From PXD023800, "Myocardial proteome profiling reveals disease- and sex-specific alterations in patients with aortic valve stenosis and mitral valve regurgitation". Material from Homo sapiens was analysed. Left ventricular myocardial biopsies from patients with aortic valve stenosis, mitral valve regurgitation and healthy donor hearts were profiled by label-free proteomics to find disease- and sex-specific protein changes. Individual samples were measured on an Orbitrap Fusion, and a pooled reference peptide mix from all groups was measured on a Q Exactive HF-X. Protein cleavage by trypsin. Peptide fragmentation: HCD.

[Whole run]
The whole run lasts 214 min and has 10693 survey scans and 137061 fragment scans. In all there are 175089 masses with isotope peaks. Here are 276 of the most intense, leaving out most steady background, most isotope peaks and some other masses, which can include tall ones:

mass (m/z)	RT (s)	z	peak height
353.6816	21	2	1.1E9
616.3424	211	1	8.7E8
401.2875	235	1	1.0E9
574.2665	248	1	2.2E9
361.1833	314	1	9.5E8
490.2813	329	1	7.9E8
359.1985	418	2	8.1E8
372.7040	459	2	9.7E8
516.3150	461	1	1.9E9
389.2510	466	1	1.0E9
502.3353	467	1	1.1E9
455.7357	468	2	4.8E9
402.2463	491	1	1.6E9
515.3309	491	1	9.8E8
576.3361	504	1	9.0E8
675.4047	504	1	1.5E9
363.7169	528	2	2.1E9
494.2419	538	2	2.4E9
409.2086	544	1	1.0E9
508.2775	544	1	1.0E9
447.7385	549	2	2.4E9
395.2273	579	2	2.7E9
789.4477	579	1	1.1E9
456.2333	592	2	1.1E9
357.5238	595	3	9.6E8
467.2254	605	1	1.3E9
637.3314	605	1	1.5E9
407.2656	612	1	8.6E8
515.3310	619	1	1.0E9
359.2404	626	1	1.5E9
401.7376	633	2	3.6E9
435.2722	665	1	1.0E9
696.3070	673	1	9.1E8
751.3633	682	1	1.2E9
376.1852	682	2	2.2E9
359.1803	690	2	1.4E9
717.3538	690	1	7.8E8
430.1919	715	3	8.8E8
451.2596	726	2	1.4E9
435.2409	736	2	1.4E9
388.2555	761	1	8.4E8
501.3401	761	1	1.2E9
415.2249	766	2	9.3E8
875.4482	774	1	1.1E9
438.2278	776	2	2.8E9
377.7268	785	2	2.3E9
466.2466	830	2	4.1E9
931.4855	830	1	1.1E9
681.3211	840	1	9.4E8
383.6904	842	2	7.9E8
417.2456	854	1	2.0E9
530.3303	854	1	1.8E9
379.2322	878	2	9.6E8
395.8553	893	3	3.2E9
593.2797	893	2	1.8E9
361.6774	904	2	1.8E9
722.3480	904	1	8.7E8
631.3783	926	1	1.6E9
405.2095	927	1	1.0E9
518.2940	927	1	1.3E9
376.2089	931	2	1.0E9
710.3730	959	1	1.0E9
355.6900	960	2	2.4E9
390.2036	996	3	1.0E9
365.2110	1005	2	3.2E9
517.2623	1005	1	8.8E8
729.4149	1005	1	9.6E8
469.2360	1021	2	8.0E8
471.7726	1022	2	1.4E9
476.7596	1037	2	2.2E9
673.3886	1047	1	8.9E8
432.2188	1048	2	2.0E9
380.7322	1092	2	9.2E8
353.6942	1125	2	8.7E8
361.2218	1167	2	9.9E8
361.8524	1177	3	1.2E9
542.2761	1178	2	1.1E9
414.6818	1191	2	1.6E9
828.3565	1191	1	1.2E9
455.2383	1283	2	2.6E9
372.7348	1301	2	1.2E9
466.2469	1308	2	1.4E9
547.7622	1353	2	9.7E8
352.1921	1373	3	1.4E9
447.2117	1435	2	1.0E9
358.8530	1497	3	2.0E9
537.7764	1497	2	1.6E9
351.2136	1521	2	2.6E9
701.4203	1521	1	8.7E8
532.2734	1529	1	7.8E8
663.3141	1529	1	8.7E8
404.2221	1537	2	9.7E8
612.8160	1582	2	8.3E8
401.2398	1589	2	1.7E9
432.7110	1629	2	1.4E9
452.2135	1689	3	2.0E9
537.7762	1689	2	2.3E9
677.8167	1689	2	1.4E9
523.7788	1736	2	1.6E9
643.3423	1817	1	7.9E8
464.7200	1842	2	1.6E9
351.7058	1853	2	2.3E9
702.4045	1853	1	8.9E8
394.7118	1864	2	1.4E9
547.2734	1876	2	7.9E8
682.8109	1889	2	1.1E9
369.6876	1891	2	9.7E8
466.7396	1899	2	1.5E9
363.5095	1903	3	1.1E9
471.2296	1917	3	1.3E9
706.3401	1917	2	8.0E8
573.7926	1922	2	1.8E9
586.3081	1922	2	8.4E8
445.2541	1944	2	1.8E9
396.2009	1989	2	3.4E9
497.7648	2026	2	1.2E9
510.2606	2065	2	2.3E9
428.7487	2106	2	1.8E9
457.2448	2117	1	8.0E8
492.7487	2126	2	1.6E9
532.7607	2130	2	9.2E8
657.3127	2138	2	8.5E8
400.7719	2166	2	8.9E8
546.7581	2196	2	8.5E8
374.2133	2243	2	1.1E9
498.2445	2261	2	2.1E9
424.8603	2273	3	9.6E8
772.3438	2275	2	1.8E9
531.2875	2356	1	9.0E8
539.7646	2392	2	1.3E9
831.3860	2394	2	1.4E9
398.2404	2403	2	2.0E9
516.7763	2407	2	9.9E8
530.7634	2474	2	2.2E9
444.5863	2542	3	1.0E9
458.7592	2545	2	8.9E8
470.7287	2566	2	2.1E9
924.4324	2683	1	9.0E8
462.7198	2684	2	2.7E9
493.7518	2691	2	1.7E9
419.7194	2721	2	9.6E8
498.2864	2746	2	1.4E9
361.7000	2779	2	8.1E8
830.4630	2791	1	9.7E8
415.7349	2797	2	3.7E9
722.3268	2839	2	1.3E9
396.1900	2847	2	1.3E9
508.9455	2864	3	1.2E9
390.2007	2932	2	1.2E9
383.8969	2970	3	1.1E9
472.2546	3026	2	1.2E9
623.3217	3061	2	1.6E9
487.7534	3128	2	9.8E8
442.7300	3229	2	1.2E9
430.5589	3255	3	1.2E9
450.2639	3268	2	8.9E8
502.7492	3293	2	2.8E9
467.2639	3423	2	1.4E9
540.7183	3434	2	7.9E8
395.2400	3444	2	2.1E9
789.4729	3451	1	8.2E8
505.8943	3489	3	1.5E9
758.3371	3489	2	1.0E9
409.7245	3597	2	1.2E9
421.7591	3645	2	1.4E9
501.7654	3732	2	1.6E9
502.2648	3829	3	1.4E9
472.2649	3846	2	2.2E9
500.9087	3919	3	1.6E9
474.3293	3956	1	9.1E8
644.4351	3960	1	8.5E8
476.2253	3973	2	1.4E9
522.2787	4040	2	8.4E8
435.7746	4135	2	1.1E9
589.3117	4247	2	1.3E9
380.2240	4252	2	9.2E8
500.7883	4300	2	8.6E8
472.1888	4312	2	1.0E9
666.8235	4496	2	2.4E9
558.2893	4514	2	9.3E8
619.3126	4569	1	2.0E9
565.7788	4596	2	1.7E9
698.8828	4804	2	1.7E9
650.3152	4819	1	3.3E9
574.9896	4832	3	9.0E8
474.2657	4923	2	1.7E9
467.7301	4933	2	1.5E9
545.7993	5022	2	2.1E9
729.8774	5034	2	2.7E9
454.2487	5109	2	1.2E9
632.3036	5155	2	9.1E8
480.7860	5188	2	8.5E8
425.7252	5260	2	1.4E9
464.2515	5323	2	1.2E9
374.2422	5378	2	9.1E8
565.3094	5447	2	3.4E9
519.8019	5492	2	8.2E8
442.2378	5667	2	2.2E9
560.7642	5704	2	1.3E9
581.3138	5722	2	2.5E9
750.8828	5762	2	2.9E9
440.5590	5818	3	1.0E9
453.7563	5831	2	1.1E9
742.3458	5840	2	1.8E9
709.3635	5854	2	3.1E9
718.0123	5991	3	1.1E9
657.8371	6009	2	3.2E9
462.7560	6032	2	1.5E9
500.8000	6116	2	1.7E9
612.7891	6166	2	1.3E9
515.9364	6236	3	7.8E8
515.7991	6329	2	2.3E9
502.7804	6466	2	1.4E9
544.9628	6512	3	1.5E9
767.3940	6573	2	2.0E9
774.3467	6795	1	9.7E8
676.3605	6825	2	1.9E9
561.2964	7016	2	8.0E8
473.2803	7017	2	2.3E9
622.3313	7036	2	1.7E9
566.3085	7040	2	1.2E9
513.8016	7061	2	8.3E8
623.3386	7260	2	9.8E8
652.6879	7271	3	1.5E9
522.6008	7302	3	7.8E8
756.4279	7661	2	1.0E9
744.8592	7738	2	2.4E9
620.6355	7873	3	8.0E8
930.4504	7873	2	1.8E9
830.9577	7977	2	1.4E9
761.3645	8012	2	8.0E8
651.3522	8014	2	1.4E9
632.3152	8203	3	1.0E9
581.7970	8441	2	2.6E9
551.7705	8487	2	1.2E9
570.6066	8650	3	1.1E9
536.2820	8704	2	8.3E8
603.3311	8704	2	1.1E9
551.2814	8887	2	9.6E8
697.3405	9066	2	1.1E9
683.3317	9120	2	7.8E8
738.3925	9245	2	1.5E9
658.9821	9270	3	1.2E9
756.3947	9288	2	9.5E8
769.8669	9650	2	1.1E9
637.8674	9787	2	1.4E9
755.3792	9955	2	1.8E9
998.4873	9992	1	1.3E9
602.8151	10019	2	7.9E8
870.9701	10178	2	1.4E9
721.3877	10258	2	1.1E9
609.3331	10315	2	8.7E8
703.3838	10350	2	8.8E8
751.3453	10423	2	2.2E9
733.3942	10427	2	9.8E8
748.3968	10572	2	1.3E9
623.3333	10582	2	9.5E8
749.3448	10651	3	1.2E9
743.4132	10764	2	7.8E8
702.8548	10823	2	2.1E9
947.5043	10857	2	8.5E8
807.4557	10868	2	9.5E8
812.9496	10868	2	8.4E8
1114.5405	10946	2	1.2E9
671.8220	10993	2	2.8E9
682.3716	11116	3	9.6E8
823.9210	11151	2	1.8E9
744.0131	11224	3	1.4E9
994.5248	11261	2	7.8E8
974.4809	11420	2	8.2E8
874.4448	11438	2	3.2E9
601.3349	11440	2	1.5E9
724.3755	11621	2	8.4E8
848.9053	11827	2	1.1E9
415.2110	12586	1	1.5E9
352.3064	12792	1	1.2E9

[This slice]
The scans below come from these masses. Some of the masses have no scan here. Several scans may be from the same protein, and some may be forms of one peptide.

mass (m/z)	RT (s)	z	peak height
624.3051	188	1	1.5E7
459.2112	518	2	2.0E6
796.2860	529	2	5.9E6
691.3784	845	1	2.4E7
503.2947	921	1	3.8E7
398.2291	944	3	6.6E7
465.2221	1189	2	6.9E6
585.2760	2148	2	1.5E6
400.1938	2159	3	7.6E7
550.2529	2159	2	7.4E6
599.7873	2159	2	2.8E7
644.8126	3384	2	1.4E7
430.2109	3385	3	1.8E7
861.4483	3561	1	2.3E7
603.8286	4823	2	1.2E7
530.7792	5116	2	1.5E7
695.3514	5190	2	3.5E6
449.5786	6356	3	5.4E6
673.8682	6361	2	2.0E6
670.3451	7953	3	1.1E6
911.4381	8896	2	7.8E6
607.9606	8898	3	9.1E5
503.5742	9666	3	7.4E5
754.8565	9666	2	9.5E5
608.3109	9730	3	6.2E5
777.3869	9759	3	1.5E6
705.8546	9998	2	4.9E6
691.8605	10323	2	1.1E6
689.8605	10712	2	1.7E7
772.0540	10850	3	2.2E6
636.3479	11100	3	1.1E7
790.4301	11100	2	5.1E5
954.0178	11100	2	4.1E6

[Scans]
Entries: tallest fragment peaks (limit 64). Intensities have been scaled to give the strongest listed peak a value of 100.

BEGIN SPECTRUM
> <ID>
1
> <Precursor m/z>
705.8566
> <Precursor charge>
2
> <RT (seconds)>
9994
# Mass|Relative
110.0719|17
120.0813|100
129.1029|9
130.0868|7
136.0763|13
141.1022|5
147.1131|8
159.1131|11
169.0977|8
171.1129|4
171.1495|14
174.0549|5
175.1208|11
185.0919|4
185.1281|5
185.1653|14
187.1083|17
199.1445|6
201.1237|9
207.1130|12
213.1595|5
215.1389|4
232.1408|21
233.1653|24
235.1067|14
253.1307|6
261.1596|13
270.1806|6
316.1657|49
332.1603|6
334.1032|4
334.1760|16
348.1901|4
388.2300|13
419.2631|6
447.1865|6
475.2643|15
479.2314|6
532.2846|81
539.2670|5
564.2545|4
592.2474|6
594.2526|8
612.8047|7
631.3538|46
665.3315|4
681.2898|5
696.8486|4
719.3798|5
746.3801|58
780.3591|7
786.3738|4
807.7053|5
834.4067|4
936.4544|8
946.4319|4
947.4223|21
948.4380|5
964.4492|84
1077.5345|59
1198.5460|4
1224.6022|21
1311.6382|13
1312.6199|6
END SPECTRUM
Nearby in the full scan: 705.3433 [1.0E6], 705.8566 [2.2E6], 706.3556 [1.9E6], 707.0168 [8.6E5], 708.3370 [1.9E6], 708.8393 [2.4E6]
Candidates, best first:
1. VSFLW[+31.9898]DVGSGVGR (prob. 90%)
From: Laminin subunit alpha-2 (LAMA2, P24043)
Matched peaks: 120.0813 Imm-F | 964.4492 y(9) | 532.2846 y(6) | 1077.5345 y(10) | 746.3801 y(8) | 316.1657 b(3)-H2O | 631.3538 y(7) | 233.1653 internal FL-CO | 232.1408 y(2) | 947.4223 y(9)-NH3 | 1224.6022 y(11) | 187.1083 b(2) | 334.1760 b(3) | 475.2643 y(5) | 235.1067 internal SF | 1311.6382 y(12) | 388.2300 y(4) | 261.1596 internal FL | 207.1130 internal SF-CO | 175.1208 y(1) | 159.1131 a(2) | 936.4544 b(8) | 594.2526 internal FLW[+31.9898]D | 169.0977 b(2)-H2O | 780.3591 b(6) | 612.8047 y(11) 2+ | 332.1603 internal LW[+31.9898] | 479.2314 internal FLW[+31.9898] | 447.1865 internal LW[+31.9898]D | 539.2670 y(10) 2+ | 665.3315 b(5) | 946.4319 y(9)-H2O | 348.1901 internal SFL | 696.8486 prec-H2O 2+ | 334.1032 internal W[+31.9898]D

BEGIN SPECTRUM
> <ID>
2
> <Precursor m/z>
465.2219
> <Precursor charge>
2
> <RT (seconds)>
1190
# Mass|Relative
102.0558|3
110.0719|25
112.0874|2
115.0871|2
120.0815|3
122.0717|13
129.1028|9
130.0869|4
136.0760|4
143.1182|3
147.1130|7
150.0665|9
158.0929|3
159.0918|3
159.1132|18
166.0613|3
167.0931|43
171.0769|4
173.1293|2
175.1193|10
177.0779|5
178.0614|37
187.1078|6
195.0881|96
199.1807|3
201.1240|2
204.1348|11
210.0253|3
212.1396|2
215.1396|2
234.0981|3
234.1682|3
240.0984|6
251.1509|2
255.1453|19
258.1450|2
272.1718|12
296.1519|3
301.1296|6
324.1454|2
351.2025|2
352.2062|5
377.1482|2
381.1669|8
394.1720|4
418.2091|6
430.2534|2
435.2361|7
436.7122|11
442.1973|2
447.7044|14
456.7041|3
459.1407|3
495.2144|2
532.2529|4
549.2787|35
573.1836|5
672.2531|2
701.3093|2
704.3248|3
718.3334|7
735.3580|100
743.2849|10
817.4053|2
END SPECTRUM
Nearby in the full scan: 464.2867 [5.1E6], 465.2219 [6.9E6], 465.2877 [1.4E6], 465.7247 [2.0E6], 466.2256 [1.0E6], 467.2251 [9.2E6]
Candidates, best first:
1. GHWNYPR (prob. 99%)
From: Laminin subunit alpha-2 (LAMA2, P24043)
Matched peaks: 735.3580 y(5) | 195.0881 b(2) | 167.0931 a(2) | 549.2787 y(4) | 110.0719 Imm-H | 255.1453 y(2)-NH3 | 272.1718 y(2) | 436.7122 y(6) 2+ | 175.1193 y(1) | 381.1669 b(3) | 435.2361 y(3) | 718.3334 y(5)-NH3 | 418.2091 y(3)-NH3 | 301.1296 internal WN | 177.0779 b(2)-H2O | 136.0760 Imm-Y | 532.2529 y(4)-NH3 | 159.0918 Imm-W | 158.0929 y(1)-NH3 | 296.1519 internal HW-CO | 324.1454 internal HW | 112.0874 Imm-R-NH3 | 495.2144 b(4)

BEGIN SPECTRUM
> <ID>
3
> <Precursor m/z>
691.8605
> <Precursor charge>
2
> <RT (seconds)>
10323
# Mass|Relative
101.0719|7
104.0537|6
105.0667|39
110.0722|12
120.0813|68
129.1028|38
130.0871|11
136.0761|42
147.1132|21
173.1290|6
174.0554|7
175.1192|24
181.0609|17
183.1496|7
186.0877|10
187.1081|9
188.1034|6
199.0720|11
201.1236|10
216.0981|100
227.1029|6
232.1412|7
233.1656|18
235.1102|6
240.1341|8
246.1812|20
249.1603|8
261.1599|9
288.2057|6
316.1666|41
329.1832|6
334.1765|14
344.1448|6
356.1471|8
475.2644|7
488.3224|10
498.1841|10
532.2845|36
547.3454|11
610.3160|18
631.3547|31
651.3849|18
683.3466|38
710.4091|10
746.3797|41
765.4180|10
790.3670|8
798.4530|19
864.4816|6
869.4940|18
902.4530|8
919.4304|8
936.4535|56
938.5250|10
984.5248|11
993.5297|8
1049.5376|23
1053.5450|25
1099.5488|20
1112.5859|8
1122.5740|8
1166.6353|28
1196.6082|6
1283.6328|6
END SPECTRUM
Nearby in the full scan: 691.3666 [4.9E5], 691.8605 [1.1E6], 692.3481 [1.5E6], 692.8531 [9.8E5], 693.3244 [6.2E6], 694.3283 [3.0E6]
Compared with scan 1, this peptide measures about 27.99 Da lighter. The peaks in common include that scan's b(2), b(3), y(1), y(2), y(5), y(6), y(7) and y(8). Moved by the same mass: scan 1's y(9) to 936.4535, y(10) to 1049.5376, y(11) to 1196.6082, y(12) to 1283.6328.
Candidates, best first:
1. VSFLW[+3.9949]DVGSGVGR (prob. 90%)
From: Laminin subunit alpha-2 (LAMA2, P24043)
Matched peaks: 120.0813 Imm-F | 936.4535 y(9) | 746.3797 y(8) | 316.1666 b(3)-H2O | 683.3466 prec-NH3 2+ | 532.2845 y(6) | 631.3547 y(7) | 175.1192 y(1) | 1049.5376 y(10) | 334.1765 b(3) | 187.1081 b(2) | 919.4304 y(9)-NH3 | 232.1412 y(2) | 475.2644 y(5) | 1196.6082 y(11) | 1283.6328 y(12)

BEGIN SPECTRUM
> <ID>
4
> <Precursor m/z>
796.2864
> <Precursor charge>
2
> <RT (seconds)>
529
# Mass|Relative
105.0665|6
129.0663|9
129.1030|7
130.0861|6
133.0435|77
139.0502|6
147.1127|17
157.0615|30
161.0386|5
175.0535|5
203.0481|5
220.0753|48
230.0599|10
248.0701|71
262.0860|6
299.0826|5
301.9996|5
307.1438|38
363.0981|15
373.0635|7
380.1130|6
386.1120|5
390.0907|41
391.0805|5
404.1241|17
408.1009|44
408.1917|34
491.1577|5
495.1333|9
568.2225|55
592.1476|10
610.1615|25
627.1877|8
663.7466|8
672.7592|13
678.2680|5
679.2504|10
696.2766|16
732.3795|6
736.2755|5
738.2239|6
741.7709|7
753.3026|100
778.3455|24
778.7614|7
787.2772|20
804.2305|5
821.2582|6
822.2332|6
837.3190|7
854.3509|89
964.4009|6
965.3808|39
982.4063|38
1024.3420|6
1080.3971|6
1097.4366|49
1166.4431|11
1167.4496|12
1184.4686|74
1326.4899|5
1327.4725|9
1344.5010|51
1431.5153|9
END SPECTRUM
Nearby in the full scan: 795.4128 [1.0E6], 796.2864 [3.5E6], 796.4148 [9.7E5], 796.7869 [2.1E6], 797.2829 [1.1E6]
Candidates, best first:
1. C[+57.0215]SC[+57.0215]SDQTGQC[+57.0215]TC[+57.0215]K (prob. 99%)
From: Laminin subunit alpha-2 (LAMA2, P24043)
Matched peaks: 753.3026 y(6) | 854.3509 y(7) | 133.0435 a(1) | 1184.4686 y(10) | 248.0701 b(2) | 568.2225 y(4) | 1344.5010 y(11) | 1097.4366 y(9) | 220.0753 a(2) | 408.1009 b(3) | 390.0907 b(3)-H2O | 965.3808 y(8)-NH3 | 982.4063 y(8) | 307.1438 y(2) | 408.1917 y(3) | 610.1615 b(5) | 787.2772 prec-H2O 2+ | 147.1127 y(1) | 696.2766 y(5) | 363.0981 internal C[+57.0215]SD | 672.7592 y(11) 2+ | 1167.4496 y(10)-NH3 | 230.0599 b(2)-H2O | 679.2504 y(5)-NH3 | 592.1476 b(5)-H2O | 495.1333 b(4) | 1327.4725 y(11)-NH3 | 663.7466 y(11)-H2O 2+ | 129.1030 y(1)-H2O | 837.3190 y(7)-NH3 | 738.2239 b(6) | 964.4009 y(8)-H2O | 1024.3420 b(9) | 822.2332 b(7)-NH3 | 262.0860 internal C[+57.0215]T | 821.2582 b(7)-H2O | 130.0861 y(1)-NH3 | 736.2755 y(6)-NH3 | 678.2680 y(5)-H2O | 491.1577 internal C[+57.0215]SDQ | 1326.4899 y(11)-H2O

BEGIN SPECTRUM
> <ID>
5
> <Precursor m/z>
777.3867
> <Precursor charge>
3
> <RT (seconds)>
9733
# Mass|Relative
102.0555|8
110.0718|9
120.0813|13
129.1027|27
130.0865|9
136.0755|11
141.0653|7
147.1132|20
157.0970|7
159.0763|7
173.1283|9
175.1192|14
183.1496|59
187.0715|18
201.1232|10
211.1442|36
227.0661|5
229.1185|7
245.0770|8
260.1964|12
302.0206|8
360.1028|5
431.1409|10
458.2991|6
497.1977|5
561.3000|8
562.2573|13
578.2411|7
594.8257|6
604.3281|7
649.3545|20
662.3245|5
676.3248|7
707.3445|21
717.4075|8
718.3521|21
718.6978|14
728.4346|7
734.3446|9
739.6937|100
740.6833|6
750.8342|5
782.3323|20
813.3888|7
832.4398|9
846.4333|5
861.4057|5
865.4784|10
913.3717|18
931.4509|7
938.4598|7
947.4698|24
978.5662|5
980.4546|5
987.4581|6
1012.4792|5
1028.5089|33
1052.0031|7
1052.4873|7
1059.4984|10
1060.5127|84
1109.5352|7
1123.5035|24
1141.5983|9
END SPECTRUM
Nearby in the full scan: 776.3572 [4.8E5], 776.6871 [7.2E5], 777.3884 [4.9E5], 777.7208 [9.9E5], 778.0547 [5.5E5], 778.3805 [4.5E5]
Candidates, best first:
1. LPPM[+15.9949]SEELNDKIDDLSQEIK (prob. 90%)
From: Laminin subunit alpha-2 (LAMA2, P24043)
Matched peaks: 739.6937 y(19) 3+ | 1060.5127 y(18) 2+ | 183.1496 a(2) | 211.1442 b(2) | 1028.5089 y(18)-CH4SO 2+ | 129.1027 y(1)-H2O | 947.4698 y(8) | 147.1132 y(1) | 782.3323 b(7)-H2O | 260.1964 y(2) | 130.0865 y(1)-NH3 | 832.4398 y(7) | 717.4075 y(6) | 102.0555 Imm-E | 938.4598 y(16) 2+ | 1052.0031 y(18)-NH3 2+ | 604.3281 y(5) | 594.8257 y(10) 2+

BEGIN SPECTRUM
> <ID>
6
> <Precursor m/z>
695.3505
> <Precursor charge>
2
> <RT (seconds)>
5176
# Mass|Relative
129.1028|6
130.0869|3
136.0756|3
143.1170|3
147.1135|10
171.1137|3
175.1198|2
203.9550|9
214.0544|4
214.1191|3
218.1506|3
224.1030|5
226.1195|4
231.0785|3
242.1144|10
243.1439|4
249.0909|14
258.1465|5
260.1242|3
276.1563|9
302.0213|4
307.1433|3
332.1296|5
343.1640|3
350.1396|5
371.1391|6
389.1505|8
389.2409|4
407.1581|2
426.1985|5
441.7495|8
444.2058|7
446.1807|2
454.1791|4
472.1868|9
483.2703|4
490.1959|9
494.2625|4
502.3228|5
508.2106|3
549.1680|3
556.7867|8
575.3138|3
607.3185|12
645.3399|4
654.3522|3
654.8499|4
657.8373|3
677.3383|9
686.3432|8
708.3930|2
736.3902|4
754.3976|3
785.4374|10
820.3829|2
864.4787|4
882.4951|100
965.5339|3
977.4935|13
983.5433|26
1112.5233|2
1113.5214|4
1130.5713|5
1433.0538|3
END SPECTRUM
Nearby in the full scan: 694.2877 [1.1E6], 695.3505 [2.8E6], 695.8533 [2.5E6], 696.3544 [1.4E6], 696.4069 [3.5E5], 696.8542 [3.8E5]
Candidates, best first:
1. GTTM[+15.9949]TPPADLIEK (prob. 99%)
From: Laminin subunit alpha-2 (LAMA2, P24043)
Matched peaks: 882.4951 y(8) | 983.5433 y(9) | 249.0909 internal TM[+15.9949] | 607.3185 y(11)-H2O 2+ | 785.4374 y(7) | 242.1144 b(3)-H2O | 147.1135 y(1) | 276.1563 y(2) | 490.1959 b(5)-H2O | 389.1505 b(4)-H2O | 556.7867 y(10)-H2O 2+ | 441.7495 y(8) 2+ | 686.3432 prec-H2O 2+ | 444.2058 b(5)-CH4SO | 129.1028 y(1)-H2O | 258.1465 y(2)-H2O | 1130.5713 y(10) | 502.3228 y(4) | 350.1396 internal TTM[+15.9949] | 332.1296 internal TTM[+15.9949]-H2O | 864.4787 y(8)-H2O | 389.2409 y(3) | 494.2625 internal PPADL | 483.2703 y(9)-H2O 2+ | 965.5339 y(9)-H2O | 260.1242 b(3) | 130.0869 y(1)-NH3 | 231.0785 internal TM[+15.9949]-H2O | 508.2106 b(5) | 657.8373 y(12)-H2O 2+ | 343.1640 b(4)-CH4SO | 407.1581 b(4)

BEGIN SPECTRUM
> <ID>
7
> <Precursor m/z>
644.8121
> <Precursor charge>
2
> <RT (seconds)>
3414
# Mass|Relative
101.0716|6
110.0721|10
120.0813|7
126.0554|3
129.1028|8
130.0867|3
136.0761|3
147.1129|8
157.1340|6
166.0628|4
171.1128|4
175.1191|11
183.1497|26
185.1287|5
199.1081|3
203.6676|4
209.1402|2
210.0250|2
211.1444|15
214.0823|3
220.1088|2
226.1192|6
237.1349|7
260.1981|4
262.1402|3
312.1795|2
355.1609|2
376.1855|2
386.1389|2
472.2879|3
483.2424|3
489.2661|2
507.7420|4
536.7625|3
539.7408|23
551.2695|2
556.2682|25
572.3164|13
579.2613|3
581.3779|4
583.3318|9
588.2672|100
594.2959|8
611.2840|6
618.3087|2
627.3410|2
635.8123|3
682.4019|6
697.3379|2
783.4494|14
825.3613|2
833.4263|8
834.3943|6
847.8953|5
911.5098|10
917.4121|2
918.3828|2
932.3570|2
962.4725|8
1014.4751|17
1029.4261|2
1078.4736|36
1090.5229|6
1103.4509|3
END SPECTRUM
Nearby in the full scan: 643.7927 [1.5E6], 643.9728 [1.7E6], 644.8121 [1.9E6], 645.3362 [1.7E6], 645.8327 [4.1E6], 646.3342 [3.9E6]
Against scan 5, the neutral mass is about 1041.53 Da lighter. Recurring here: scan 5's b(2) and y(1). Shifted by that mass, divided by the ion's charge: scan 5's y(18) 2+ to 539.7408 (y(9) 2+ here).
Candidates, best first:
1. LPPM[+15.9949]SEELNDK (prob. 99%)
From: Laminin subunit alpha-2 (LAMA2, P24043)
Matched peaks: 588.2672 y(10) 2+ | 1078.4736 y(9) | 183.1497 a(2) | 556.2682 y(10)-CH4SO 2+ | 539.7408 y(9) 2+ | 1014.4751 y(9)-CH4SO | 211.1444 b(2) | 129.1028 y(1)-H2O | 147.1129 y(1) | 507.7420 y(9)-CH4SO 2+ | 130.0867 y(1)-NH3 | 262.1402 y(2) | 579.2613 y(10)-H2O 2+ | 376.1855 y(3) | 618.3087 y(5) | 489.2661 y(4)

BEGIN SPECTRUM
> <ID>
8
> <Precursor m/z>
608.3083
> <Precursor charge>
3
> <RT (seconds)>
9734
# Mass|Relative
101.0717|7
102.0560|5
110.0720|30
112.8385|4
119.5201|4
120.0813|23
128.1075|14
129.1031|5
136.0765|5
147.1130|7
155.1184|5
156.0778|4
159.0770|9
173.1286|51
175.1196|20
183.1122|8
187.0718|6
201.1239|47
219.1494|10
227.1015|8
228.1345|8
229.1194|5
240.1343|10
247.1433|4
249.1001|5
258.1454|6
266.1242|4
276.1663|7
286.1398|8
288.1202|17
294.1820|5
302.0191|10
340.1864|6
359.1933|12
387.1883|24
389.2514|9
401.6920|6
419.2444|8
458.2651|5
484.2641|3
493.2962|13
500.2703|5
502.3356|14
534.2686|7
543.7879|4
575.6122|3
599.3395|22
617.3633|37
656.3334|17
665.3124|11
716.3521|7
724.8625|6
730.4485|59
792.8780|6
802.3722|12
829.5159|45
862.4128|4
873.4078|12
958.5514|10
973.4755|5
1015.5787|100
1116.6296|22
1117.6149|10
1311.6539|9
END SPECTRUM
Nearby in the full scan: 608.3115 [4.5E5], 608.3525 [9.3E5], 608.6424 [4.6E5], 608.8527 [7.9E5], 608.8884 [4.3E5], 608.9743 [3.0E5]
Candidates, best first:
1. VFQHPEIVAHMDLMR (prob. 99%)
From: Laminin subunit alpha-2 (LAMA2, P24043)
Matched peaks: 110.0720 Imm-H | 120.0813 Imm-F | 175.1196 y(1) | 656.3334 y(11) 2+ | 873.4078 y(7) | 802.3722 y(6) | 665.3124 y(5) | 219.1494 a(2) | 1311.6539 y(11) | 419.2444 y(3) | 534.2686 y(4) | 716.3521 y(12)-NH3 2+ | 101.0717 Imm-Q | 340.1864 internal PEI | 724.8625 y(12) 2+ | 401.6920 y(6) 2+ | 102.0560 Imm-E | 247.1433 b(2)

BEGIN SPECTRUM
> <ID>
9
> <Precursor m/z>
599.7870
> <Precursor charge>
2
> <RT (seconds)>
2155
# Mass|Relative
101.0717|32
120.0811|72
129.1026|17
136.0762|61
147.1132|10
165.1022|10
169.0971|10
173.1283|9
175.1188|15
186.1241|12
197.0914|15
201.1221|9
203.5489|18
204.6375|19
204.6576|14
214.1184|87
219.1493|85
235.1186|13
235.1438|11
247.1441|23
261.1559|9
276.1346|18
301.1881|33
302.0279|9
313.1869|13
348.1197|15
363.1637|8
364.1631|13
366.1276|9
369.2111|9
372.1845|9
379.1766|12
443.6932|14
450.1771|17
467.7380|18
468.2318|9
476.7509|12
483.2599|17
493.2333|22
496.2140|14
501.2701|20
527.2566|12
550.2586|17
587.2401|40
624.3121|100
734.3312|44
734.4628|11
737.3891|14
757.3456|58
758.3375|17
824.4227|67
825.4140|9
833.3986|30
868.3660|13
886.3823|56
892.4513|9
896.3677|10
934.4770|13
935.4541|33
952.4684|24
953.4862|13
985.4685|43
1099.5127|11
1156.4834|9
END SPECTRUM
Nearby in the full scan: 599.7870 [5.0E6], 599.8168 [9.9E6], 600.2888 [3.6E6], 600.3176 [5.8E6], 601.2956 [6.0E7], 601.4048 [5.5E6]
Candidates, best first:
1. VNVEGIHC[+57.0215]DR (prob. 99%)
From: Laminin subunit alpha-2 (LAMA2, P24043)
Matched peaks: 214.1184 b(2) | 757.3456 y(6) | 886.3823 y(7) | 985.4685 y(8) | 587.2401 y(4) | 493.2333 y(8) 2+ | 450.1771 y(3) | 550.2586 y(9) 2+ | 197.0914 b(2)-NH3 | 175.1188 y(1) | 443.6932 y(7) 2+ | 313.1869 b(3) | 868.3660 y(7)-H2O | 379.1766 y(6) 2+ | 186.1241 a(2) | 1099.5127 y(9)

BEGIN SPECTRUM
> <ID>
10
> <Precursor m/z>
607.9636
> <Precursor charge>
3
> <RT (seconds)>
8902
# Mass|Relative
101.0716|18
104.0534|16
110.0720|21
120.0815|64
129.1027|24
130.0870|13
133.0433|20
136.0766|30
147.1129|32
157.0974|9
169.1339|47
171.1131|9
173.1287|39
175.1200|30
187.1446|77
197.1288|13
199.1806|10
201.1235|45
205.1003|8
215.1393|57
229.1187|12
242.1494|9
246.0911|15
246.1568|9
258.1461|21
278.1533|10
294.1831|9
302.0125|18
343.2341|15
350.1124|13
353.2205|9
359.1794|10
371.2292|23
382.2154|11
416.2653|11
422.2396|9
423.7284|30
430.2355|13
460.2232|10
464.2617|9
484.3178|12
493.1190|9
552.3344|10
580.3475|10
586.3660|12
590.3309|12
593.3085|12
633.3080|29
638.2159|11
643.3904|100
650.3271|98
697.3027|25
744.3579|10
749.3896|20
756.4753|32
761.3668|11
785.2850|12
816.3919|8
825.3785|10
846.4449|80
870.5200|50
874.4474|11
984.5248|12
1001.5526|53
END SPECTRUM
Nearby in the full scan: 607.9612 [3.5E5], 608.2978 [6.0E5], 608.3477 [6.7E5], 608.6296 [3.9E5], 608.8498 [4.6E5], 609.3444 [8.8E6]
Candidates, best first:
1. SLGLIC[+57.0215]DGC[+57.0215]PVGYTGPR (prob. 90%)
From: Laminin subunit alpha-2 (LAMA2, P24043)
Matched peaks: 650.3271 y(6) | 846.4449 y(8) | 201.1235 b(2) | 173.1287 a(2) | 423.7284 y(8) 2+ | 175.1200 y(1) | 136.0766 Imm-Y | 633.3080 y(6)-NH3 | 371.2292 b(4) | 258.1461 b(3) | 133.0433 Imm-C(cam) | 749.3896 y(7) | 343.2341 a(4) | 430.2355 y(4) | 593.3085 y(5) | 484.3178 b(5) | 353.2205 b(4)-H2O | 493.1190 internal C[+57.0215]DGC[+57.0215] | 816.3919 b(8)
Further peaks fit a co-eluting peptide: TLMNLGGLAVAR (2+, m/z 608.35): 215.1393 b(2) | 246.1568 y(2) | 416.2653 y(4) | 460.2232 b(4) | 586.3660 y(6) | 643.3904 y(7) | 756.4753 y(8) | 870.5200 y(9) | 1001.5526 y(10)

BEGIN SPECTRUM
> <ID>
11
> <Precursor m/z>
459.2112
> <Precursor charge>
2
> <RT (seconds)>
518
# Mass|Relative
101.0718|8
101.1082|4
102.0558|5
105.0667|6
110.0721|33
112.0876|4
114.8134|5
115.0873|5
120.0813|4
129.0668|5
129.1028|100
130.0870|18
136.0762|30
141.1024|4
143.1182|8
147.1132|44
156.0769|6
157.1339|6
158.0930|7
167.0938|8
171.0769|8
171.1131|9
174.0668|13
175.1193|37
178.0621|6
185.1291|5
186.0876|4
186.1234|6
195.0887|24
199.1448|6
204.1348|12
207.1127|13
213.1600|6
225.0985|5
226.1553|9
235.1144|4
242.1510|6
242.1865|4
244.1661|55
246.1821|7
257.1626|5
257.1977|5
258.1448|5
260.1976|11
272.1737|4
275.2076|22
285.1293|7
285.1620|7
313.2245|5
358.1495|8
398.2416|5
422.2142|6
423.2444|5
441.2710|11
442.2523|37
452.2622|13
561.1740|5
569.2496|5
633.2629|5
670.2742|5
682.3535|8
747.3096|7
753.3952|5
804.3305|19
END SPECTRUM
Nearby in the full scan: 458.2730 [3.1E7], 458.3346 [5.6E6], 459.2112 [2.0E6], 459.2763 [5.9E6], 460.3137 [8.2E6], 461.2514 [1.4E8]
Candidates, best first:
1. LGNNC[+57.0215]DPK (prob. 99%)
From: Laminin subunit alpha-2 (LAMA2, P24043)
Matched peaks: 129.1028 y(1)-H2O | 244.1661 y(2) | 147.1132 y(1) | 804.3305 y(7) | 130.0870 y(1)-NH3 | 226.1553 y(2)-H2O | 171.1131 b(2) | 143.1182 a(2) | 747.3096 y(6) | 257.1626 a(3) | 633.2629 y(5) | 101.1082 Imm-K

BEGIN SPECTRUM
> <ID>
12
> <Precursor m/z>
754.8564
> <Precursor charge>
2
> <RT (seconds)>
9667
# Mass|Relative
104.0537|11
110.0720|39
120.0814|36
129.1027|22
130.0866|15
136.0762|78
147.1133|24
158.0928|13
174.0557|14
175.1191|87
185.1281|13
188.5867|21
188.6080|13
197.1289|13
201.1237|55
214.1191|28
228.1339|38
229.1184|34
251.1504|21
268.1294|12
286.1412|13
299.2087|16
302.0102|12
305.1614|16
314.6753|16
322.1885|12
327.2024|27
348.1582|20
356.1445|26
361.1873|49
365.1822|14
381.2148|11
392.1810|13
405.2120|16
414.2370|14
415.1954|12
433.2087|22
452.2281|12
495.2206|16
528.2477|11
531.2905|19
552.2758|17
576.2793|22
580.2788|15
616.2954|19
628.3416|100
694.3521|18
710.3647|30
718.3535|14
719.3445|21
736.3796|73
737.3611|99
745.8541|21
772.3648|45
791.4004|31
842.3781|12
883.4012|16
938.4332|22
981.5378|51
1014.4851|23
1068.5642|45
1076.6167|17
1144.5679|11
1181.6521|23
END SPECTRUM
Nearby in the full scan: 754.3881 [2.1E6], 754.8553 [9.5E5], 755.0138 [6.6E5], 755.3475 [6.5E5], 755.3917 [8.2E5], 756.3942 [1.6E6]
Candidates, best first:
1. EDLHLEPFYW[+31.9898]K (prob. 90%)
From: Laminin subunit alpha-2 (LAMA2, P24043)
Matched peaks: 737.3611 b(6) | 136.0762 Imm-Y | 772.3648 y(5) | 110.0720 Imm-H | 120.0814 Imm-F | 147.1133 y(1) | 1014.4851 y(7) | 129.1027 y(1)-H2O | 576.2793 y(8) 2+ | 719.3445 b(6)-H2O | 745.8541 prec-H2O 2+ | 348.1582 y(2)-NH3 | 495.2206 b(4) | 883.4012 y(6)-H2O | 130.0866 y(1)-NH3 | 365.1822 y(2) | 528.2477 y(3)

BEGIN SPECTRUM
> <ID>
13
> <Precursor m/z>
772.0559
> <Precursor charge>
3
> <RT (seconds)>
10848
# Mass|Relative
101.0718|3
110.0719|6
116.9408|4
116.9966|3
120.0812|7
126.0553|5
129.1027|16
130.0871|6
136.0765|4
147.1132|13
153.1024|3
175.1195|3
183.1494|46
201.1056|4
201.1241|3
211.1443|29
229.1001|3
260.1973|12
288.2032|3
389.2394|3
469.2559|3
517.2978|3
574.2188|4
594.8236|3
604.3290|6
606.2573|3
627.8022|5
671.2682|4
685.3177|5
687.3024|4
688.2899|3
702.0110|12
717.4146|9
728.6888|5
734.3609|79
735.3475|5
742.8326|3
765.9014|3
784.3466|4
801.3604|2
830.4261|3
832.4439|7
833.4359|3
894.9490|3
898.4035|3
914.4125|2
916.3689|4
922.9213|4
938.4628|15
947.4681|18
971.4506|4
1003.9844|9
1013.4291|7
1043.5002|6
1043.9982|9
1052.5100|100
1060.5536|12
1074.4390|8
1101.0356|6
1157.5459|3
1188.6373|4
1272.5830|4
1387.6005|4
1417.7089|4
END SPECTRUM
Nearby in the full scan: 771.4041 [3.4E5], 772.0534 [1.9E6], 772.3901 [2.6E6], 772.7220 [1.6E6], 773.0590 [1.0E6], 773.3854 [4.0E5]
Relative to scan 5, the neutral mass is about 15.99 Da lighter. The peaks in common include scan 5's y(1), y(2), y(5), y(6), y(7), y(8), y(10) 2+ and y(16) 2+. Moved by the same mass, divided by the ion's charge: that scan's y(18) 2+ to 1052.5100, y(19) 3+ to 734.3609.
Candidates, best first:
1. LPPMSEELNDKIDDLSQEIK (prob. 99%)
From: Laminin subunit alpha-2 (LAMA2, P24043)
Matched peaks: 1052.5100 y(18) 2+ | 734.3609 y(19) 3+ | 183.1494 a(2) | 211.1443 b(2) | 947.4681 y(8) | 129.1027 y(1)-H2O | 938.4628 y(16) 2+ | 147.1132 y(1) | 702.0110 y(18) 3+ | 1060.5536 y(9) | 260.1973 y(2) | 1043.9982 y(18)-NH3 2+ | 1003.9844 y(17) 2+ | 717.4146 y(6) | 832.4439 y(7) | 1043.5002 y(18)-H2O 2+ | 604.3290 y(5) | 1101.0356 y(19) 2+ | 130.0871 y(1)-NH3 | 627.8022 b(11) 2+ | 671.2682 internal PPMSEE | 201.1056 internal PM-CO | 784.3466 b(7) | 574.2188 internal PMSEE | 1417.7089 y(12) | 687.3024 internal PMSEEL | 1188.6373 y(10) | 830.4261 y(14) 2+ | 229.1001 internal PM | 201.1241 internal LS | 594.8236 y(10) 2+ | 894.9490 y(15) 2+ | 765.9014 y(13) 2+ | 101.0718 Imm-Q | 389.2394 y(3) | 517.2978 y(4)

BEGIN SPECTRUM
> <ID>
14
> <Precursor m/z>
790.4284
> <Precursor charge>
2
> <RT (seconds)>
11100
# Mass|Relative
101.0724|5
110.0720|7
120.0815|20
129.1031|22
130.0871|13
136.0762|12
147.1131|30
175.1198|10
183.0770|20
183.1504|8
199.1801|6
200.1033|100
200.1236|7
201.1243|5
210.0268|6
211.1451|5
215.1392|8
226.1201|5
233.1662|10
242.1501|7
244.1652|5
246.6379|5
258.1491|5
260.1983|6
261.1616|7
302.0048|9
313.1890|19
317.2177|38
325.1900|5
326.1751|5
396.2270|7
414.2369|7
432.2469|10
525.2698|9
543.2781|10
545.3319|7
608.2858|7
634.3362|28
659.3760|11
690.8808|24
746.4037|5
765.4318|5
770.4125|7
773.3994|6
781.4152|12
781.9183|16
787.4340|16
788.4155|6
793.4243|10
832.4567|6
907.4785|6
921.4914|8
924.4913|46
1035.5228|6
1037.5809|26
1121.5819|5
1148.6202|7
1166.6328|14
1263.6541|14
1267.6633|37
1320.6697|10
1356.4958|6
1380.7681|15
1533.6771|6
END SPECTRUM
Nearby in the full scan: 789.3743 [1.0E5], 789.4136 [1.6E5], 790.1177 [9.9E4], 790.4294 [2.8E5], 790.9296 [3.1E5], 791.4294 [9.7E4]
Candidates, best first:
1. AQITELHQNLDGLK (prob. 99%)
From: Laminin subunit alpha-2 (LAMA2, P24043)
Matched peaks: 200.1033 b(2) | 924.4913 y(8) | 317.2177 y(3) | 1267.6633 y(11) | 147.1131 y(1) | 634.3362 y(11) 2+ | 1037.5809 y(9) | 690.8808 y(12) 2+ | 129.1031 y(1)-H2O | 183.0770 b(2)-NH3 | 313.1890 b(3) | 787.4340 y(7) | 781.9183 prec-NH3 2+ | 1380.7681 y(12) | 1166.6328 y(10) | 1263.6541 b(11) | 130.0871 y(1)-NH3 | 781.4152 prec-H2O 2+ | 659.3760 y(6) | 793.4243 b(7) | 1320.6697 b(12) | 543.2781 b(5) | 432.2469 y(4) | 525.2698 b(5)-H2O | 921.4914 b(8) | 215.1392 internal IT | 1148.6202 b(10) | 770.4125 y(7)-NH3 | 242.1501 internal QI | 110.0720 Imm-H | 414.2369 b(4) | 396.2270 b(4)-H2O | 545.3319 y(5) | 1035.5228 b(9) | 260.1983 y(2) | 907.4785 y(8)-NH3 | 746.4037 y(13)-NH3 2+ | 101.0724 Imm-Q | 765.4318 a(7)

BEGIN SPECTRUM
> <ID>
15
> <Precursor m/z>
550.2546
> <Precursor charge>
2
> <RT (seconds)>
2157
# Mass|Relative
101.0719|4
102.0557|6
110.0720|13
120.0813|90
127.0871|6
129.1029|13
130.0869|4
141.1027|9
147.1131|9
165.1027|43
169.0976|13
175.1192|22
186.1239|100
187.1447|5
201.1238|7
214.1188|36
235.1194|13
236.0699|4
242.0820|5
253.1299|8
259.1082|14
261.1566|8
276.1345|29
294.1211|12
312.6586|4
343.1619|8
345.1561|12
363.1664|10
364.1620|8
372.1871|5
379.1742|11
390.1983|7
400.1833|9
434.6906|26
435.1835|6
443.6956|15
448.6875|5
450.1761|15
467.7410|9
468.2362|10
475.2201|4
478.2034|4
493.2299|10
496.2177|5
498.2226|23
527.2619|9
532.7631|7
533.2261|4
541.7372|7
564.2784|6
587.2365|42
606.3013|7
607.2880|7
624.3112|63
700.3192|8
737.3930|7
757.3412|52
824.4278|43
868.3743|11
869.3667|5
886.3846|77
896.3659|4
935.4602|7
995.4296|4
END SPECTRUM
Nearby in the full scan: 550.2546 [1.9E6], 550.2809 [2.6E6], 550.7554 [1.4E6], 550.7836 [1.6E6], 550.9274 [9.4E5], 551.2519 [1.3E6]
Compared with scan 9, the neutral mass is about 99.06 Da lighter. The two peak together, so the shorter may have broken off the longer in the ion source. The peaks in common include scan 9's y(1), y(3), y(4), y(6), y(6) 2+, y(7), y(7) 2+ and y(8) 2+. Moved by the same mass: that scan's b(3) to 214.1188 (b(2) here).
Candidates, best first:
1. NVEGIHC[+57.0215]DR (prob. 99%)
From: Laminin subunit alpha-2 (LAMA2, P24043)
Matched peaks: 186.1239 a(2) | 886.3846 y(7) | 757.3412 y(6) | 587.2365 y(4) | 214.1188 b(2) | 434.6906 y(7)-H2O 2+ | 175.1192 y(1) | 443.6956 y(7) 2+ | 450.1761 y(3) | 110.0720 Imm-H | 294.1211 y(4) 2+ | 868.3743 y(7)-H2O | 379.1742 y(6) 2+ | 493.2299 y(8) 2+ | 400.1833 b(4) | 700.3192 y(5) | 343.1619 b(3) | 541.7372 prec-NH3 2+ | 435.1835 y(7)-NH3 2+ | 102.0557 Imm-E | 372.1871 a(4)

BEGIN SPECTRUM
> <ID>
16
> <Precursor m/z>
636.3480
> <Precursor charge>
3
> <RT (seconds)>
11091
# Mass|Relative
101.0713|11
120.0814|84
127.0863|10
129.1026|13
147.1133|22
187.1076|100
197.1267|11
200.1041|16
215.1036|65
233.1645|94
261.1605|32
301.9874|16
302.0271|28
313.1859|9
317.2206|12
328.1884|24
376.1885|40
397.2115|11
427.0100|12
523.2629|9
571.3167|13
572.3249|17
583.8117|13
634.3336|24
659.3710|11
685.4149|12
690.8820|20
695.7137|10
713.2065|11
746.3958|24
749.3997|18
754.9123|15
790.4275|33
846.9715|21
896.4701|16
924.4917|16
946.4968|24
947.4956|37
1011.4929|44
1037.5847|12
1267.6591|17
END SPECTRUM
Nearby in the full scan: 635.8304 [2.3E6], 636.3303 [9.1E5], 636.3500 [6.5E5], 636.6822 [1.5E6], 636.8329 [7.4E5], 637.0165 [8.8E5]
Against scan 14, this peptide measures about 327.18 Da heavier. The two peak together, so the shorter may have broken off the longer in the ion source. Recurring here: scan 14's y(1), y(3), y(6), y(8), y(9), y(11), y(11) 2+ and y(12) 2+.
Candidates, best first:
1. DVLAQITELHQNLDGLK (prob. 99%)
From: Laminin subunit alpha-2 (LAMA2, P24043)
Matched peaks: 187.1076 a(2) | 215.1036 b(2) | 790.4275 y(14) 2+ | 746.3958 y(13)-NH3 2+ | 634.3336 y(11) 2+ | 328.1884 b(3) | 147.1133 y(1) | 846.9715 y(15) 2+ | 690.8820 y(12) 2+ | 1267.6591 y(11) | 200.1041 internal AQ | 924.4917 y(8) | 754.9123 y(13) 2+ | 583.8117 y(10) 2+ | 129.1026 y(1)-H2O | 317.2206 y(3) | 1037.5847 y(9) | 659.3710 y(6) | 101.0713 Imm-Q | 313.1859 internal LAQ

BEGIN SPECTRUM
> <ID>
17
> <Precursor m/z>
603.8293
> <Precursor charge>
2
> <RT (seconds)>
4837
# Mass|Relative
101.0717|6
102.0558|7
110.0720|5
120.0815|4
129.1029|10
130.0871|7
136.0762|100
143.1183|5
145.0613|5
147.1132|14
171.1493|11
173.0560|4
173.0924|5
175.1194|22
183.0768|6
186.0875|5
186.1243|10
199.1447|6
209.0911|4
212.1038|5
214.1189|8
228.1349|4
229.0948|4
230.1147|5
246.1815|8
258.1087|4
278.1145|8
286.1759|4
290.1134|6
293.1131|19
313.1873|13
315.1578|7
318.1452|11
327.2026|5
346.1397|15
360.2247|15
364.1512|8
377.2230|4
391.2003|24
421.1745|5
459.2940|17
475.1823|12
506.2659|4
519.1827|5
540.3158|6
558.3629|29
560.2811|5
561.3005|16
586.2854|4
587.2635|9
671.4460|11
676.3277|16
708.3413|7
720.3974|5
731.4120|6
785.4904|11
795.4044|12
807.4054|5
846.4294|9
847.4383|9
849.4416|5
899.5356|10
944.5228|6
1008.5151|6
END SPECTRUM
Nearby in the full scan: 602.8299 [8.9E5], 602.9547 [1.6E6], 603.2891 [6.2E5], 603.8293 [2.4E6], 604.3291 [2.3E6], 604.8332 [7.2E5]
Candidates, best first:
1. GSYNNIVVNVK (prob. 99%)
From: Laminin subunit alpha-2 (LAMA2, P24043)
Matched peaks: 136.0762 Imm-Y | 558.3629 y(5) | 459.2940 y(4) | 360.2247 y(3) | 147.1132 y(1) | 313.1873 internal VVN | 785.4904 y(7) | 671.4460 y(6) | 899.5356 y(8) | 129.1029 y(1)-H2O | 847.4383 b(8) | 246.1815 y(2) | 130.0871 y(1)-NH3 | 290.1134 b(3)-H2O | 327.2026 internal NIV | 519.1827 b(5)-NH3 | 145.0613 b(2)

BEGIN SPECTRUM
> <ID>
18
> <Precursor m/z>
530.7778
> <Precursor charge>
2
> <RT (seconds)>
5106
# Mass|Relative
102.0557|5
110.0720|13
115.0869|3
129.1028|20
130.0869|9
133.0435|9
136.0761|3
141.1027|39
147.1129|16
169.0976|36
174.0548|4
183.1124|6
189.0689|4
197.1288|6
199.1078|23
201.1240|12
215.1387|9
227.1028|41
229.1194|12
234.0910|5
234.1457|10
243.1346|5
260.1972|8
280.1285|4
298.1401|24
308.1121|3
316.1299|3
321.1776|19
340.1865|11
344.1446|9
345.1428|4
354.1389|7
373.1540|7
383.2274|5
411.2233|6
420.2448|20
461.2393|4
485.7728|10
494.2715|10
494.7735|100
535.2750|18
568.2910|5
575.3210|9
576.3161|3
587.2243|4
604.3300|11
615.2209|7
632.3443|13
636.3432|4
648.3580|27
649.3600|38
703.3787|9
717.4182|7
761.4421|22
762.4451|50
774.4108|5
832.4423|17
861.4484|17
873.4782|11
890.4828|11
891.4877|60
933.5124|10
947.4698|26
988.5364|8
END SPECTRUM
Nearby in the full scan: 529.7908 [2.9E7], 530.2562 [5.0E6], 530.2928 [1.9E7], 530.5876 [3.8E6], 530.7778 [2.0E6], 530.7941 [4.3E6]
Compared with scan 13, the neutral mass is about 1253.60 Da lighter. The peaks in common include that scan's y(1), y(2), y(5), y(6), y(7) and y(8).
Candidates, best first:
1. IDDLSQEIK (prob. 90%)
From: Laminin subunit alpha-2 (LAMA2, P24043)
Matched peaks: 947.4698 y(8) | 129.1028 y(1)-H2O | 832.4423 y(7) | 147.1129 y(1) | 229.1194 b(2) | 201.1240 a(2) | 604.3300 y(5) | 344.1446 b(3) | 130.0869 y(1)-NH3 | 260.1972 y(2) | 717.4182 y(6) | 102.0557 Imm-E
Further peaks fit a co-eluting peptide: APEIIDVSSK (2+, m/z 529.79): 169.0976 b(2) | 234.1457 y(2) | 298.1401 b(3) | 321.1776 y(3) | 411.2233 b(4) | 420.2448 y(4) | 535.2750 y(5) | 648.3580 y(6) | 761.4421 y(7) | 890.4828 y(8)

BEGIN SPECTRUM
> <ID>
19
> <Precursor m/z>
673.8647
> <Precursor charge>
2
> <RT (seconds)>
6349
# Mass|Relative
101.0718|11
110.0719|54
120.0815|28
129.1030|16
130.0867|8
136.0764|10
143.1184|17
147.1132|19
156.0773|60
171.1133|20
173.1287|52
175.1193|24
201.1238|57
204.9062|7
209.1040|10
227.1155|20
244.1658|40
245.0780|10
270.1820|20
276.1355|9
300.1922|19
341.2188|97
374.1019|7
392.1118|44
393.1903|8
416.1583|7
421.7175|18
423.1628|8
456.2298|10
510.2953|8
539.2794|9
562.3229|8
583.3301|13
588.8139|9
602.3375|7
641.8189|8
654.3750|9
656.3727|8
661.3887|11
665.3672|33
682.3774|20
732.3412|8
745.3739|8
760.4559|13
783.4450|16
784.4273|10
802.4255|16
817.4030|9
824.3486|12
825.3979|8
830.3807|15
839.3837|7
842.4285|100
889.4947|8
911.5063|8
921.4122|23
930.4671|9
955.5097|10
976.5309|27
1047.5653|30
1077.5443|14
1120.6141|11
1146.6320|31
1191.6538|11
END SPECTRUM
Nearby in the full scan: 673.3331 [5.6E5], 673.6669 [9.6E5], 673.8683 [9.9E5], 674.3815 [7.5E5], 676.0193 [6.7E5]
Candidates, best first:
1. GIVFQHPEIVAH (prob. 99%)
From: Laminin subunit alpha-2 (LAMA2, P24043)
Matched peaks: 156.0773 y(1) | 110.0719 Imm-H | 665.3672 y(6) | 120.0815 Imm-F | 171.1133 b(2) | 270.1820 b(3) | 682.3774 b(6) | 227.1155 y(2) | 143.1184 a(2) | 802.4255 y(7) | 1077.5443 y(9) | 101.0718 Imm-Q | 1191.6538 b(11) | 1120.6141 b(10) | 209.1040 y(2)-H2O | 654.3750 a(6) | 539.2794 y(9) 2+ | 930.4671 y(8) | 588.8139 y(10) 2+ | 510.2953 internal PEIVA

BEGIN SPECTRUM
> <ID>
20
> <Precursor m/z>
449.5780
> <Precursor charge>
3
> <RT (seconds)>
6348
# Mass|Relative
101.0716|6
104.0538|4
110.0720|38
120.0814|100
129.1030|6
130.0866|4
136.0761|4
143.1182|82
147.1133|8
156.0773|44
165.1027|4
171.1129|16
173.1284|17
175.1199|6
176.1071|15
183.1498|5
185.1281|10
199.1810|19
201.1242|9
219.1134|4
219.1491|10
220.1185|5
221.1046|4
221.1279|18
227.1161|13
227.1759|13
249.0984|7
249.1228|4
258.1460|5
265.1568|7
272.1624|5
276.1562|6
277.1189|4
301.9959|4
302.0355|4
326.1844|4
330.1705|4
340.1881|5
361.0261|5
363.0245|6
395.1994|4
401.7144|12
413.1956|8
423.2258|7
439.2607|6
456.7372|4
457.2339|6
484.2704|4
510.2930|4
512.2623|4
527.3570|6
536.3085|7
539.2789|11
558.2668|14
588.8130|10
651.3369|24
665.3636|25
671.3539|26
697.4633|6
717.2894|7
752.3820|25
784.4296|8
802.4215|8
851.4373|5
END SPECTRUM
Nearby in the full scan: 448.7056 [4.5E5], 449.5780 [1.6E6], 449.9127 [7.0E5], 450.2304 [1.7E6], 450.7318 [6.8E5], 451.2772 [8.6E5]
The same neutral mass as scan 19, at another charge and at about the same time. Recurring here: scan 19's b(2), y(1), y(2), y(6), y(7), y(9) 2+ and y(10) 2+.
Candidates, best first:
1. GIVFQHPEIVAH (prob. 99%)
From: Laminin subunit alpha-2 (LAMA2, P24043)
Matched peaks: 120.0814 Imm-F | 143.1182 a(2) | 156.0773 y(1) | 110.0720 Imm-H | 665.3636 y(6) | 171.1129 b(2) | 227.1161 y(2) | 401.7144 y(7) 2+ | 539.2789 y(9) 2+ | 588.8130 y(10) 2+ | 413.1956 internal FQH | 802.4215 y(7) | 101.0716 Imm-Q | 457.2339 y(8)-NH3 2+ | 340.1881 internal PEI | 510.2930 internal PEIVA | 512.2623 internal VFQH | 326.1844 y(3) | 456.7372 y(8)-H2O 2+

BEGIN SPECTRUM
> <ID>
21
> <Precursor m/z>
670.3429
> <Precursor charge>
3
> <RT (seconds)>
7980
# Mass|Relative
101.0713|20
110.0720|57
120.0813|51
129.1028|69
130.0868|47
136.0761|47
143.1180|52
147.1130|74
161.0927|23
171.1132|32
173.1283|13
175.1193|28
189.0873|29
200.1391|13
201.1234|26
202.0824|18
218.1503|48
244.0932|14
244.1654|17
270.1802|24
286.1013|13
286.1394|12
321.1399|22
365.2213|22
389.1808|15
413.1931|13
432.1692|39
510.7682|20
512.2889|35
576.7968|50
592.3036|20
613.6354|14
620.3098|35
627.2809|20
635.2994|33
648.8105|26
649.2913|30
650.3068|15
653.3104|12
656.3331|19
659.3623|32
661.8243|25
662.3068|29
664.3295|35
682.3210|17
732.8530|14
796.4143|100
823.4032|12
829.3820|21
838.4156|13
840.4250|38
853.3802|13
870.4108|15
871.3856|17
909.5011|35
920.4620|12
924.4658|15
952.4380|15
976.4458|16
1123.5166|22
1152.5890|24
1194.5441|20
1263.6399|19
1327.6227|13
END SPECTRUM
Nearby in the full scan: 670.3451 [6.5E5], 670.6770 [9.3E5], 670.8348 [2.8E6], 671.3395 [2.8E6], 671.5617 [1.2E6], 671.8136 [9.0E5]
Compared with scan 19, this peptide measures about 662.29 Da heavier. The peaks in common include scan 19's b(2) and b(3). Shifted by that mass, divided by the ion's charge: scan 19's y(9) 2+ to 870.4108 (y(14) 2+ here).
Candidates, best first:
1. GIVFQHPEIVAHM[+15.9949]DLMR (prob. 65%)
2. GIVFQHPEIVAHMDLM[+15.9949]R (prob. 25%)
The doubt is over which residue is modified.
From: Laminin subunit alpha-2 (LAMA2, P24043)
Matched peaks under the best match: 110.0720 Imm-H | 143.1180 a(2) | 120.0813 Imm-F | 664.3295 y(11) 2+ | 171.1132 b(2) | 175.1193 y(1) | 270.1802 b(3) | 101.0713 Imm-Q | 656.3331 b(12)-NH3 2+ | 871.3856 y(7)-H2O | 924.4658 y(8)-CH4SO | 870.4108 y(14) 2+ | 613.6354 y(15) 3+ | 732.8530 y(12) 2+ | 838.4156 y(14)-CH4SO 2+

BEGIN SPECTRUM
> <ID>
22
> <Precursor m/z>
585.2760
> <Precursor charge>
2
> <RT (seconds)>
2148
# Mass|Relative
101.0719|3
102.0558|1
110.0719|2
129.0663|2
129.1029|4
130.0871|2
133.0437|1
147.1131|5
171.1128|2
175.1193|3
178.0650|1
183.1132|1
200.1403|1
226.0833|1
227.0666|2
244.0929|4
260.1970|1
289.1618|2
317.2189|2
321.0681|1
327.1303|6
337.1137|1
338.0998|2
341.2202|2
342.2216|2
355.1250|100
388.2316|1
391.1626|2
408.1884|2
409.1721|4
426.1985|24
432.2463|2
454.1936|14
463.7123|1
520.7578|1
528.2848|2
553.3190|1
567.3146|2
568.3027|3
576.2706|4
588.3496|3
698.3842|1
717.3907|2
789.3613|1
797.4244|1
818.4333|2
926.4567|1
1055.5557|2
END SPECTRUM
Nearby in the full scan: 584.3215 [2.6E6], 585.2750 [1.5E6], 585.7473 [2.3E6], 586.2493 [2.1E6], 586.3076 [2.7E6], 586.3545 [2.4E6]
Candidates, best first:
1. ENEDHLN[+0.9840]GLK (prob. 98%)
From: Laminin subunit alpha-2 (LAMA2, P24043)
Matched peaks: 355.1250 b(3)-H2O | 147.1131 y(1) | 244.0929 b(2) | 576.2706 prec-H2O 2+ | 129.1029 y(1)-H2O | 110.0719 Imm-H | 227.0666 b(2)-NH3 | 432.2463 y(4) | 317.2189 y(3) | 130.0871 y(1)-NH3 | 171.1128 internal GL | 260.1970 y(2) | 102.0558 a(1) | 926.4567 y(8) | 797.4244 y(7) | 226.0833 b(2)-H2O | 520.7578 y(9) 2+

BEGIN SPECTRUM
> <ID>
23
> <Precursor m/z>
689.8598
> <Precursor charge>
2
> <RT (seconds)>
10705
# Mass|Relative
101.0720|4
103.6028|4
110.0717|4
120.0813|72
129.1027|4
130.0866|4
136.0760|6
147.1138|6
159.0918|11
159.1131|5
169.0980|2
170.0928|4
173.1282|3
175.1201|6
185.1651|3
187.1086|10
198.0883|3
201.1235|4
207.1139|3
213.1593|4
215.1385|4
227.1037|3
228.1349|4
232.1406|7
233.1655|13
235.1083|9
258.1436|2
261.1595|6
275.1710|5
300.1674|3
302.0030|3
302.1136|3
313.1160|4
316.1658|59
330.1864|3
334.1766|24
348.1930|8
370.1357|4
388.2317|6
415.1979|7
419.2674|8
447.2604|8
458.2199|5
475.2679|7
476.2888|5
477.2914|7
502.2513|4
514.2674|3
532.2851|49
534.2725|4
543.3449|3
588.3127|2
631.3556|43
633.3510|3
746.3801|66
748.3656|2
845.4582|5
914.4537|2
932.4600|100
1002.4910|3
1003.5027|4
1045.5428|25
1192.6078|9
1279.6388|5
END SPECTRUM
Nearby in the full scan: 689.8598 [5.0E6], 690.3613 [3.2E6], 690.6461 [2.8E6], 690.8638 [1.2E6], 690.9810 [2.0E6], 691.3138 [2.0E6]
Against scan 3, this peptide measures about 4.00 Da lighter. Recurring here: scan 3's b(2), b(3), y(1), y(2), y(5), y(6), y(7) and y(8). Moved by the same mass: scan 3's y(9) to 932.4600, y(10) to 1045.5428, y(11) to 1192.6078, y(12) to 1279.6388.
Candidates, best first:
1. VSFLWDVGSGVGR (prob. 99%)
From: Laminin subunit alpha-2 (LAMA2, P24043)
Matched peaks: 932.4600 y(9) | 120.0813 Imm-F | 746.3801 y(8) | 316.1658 b(3)-H2O | 532.2851 y(6) | 631.3556 y(7) | 1045.5428 y(10) | 334.1766 b(3) | 233.1655 internal FL-CO | 159.0918 Imm-W | 187.1086 b(2) | 1192.6078 y(11) | 235.1083 internal SF | 348.1930 internal SFL | 419.2674 a(4) | 447.2604 b(4) | 475.2679 y(5) | 232.1406 y(2) | 415.1979 internal LWD | 175.1201 y(1) | 261.1595 internal FL | 388.2317 y(4) | 159.1131 a(2) | 1279.6388 y(12) | 458.2199 y(9)-NH3 2+ | 534.2725 internal SFLW | 514.2674 y(6)-H2O | 207.1139 internal SF-CO | 302.1136 internal WD | 914.4537 y(9)-H2O | 748.3656 b(6) | 169.0980 b(2)-H2O

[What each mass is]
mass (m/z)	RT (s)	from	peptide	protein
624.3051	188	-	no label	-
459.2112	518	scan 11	LGNNC[+57.0215]DPK	LAMA2
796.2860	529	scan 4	C[+57.0215]SC[+57.0215]SDQTGQC[+57.0215]TC[+57.0215]K	LAMA2
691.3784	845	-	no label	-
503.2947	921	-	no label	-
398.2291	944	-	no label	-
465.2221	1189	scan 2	GHWNYPR	LAMA2
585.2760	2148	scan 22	ENEDHLN[+0.9840]GLK	LAMA2
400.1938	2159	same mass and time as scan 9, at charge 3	VNVEGIHC[+57.0215]DR	LAMA2
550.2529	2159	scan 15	NVEGIHC[+57.0215]DR	LAMA2
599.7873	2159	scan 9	VNVEGIHC[+57.0215]DR	LAMA2
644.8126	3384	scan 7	LPPM[+15.9949]SEELNDK	LAMA2
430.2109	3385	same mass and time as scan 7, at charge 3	LPPM[+15.9949]SEELNDK	LAMA2
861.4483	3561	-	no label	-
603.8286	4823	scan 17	GSYNNIVVNVK	LAMA2
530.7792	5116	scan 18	IDDLSQEIK	LAMA2
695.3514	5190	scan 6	GTTM[+15.9949]TPPADLIEK	LAMA2
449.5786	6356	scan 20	GIVFQHPEIVAH	LAMA2
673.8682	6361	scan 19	GIVFQHPEIVAH	LAMA2
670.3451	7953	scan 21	GIVFQHPEIVAHM[+15.9949]DLMR (site uncertain)	LAMA2
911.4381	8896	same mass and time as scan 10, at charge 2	SLGLIC[+57.0215]DGC[+57.0215]PVGYTGPR	LAMA2
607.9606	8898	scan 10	SLGLIC[+57.0215]DGC[+57.0215]PVGYTGPR	LAMA2
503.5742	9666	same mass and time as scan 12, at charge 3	EDLHLEPFYW[+31.9898]K	LAMA2
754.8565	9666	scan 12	EDLHLEPFYW[+31.9898]K	LAMA2
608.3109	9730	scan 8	VFQHPEIVAHMDLMR	LAMA2
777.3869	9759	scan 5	LPPM[+15.9949]SEELNDKIDDLSQEIK	LAMA2
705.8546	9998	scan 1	VSFLW[+31.9898]DVGSGVGR	LAMA2
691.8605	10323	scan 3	VSFLW[+3.9949]DVGSGVGR	LAMA2
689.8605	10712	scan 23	VSFLWDVGSGVGR	LAMA2
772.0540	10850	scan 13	LPPMSEELNDKIDDLSQEIK	LAMA2
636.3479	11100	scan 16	DVLAQITELHQNLDGLK	LAMA2
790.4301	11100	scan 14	AQITELHQNLDGLK	LAMA2
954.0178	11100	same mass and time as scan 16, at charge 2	DVLAQITELHQNLDGLK	LAMA2

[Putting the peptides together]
- Scans 1, 2, 3, 4, 5, 6, 7, 8, 9, 10, 11, 12, 13, 14, 15, 16, 17, 18, 19, 20, 21, 22 and 23: 19 peptides of Laminin subunit alpha-2 (LAMA2, P24043). These scans cover residues 827-843, 1019-1026, 1096-1102, 1125-1147, 1209-1236, 1367-1379, 1863-1882, 1990-1999, 2050-2066, 2165-2175 and 2204-2216 of its 3122 residues.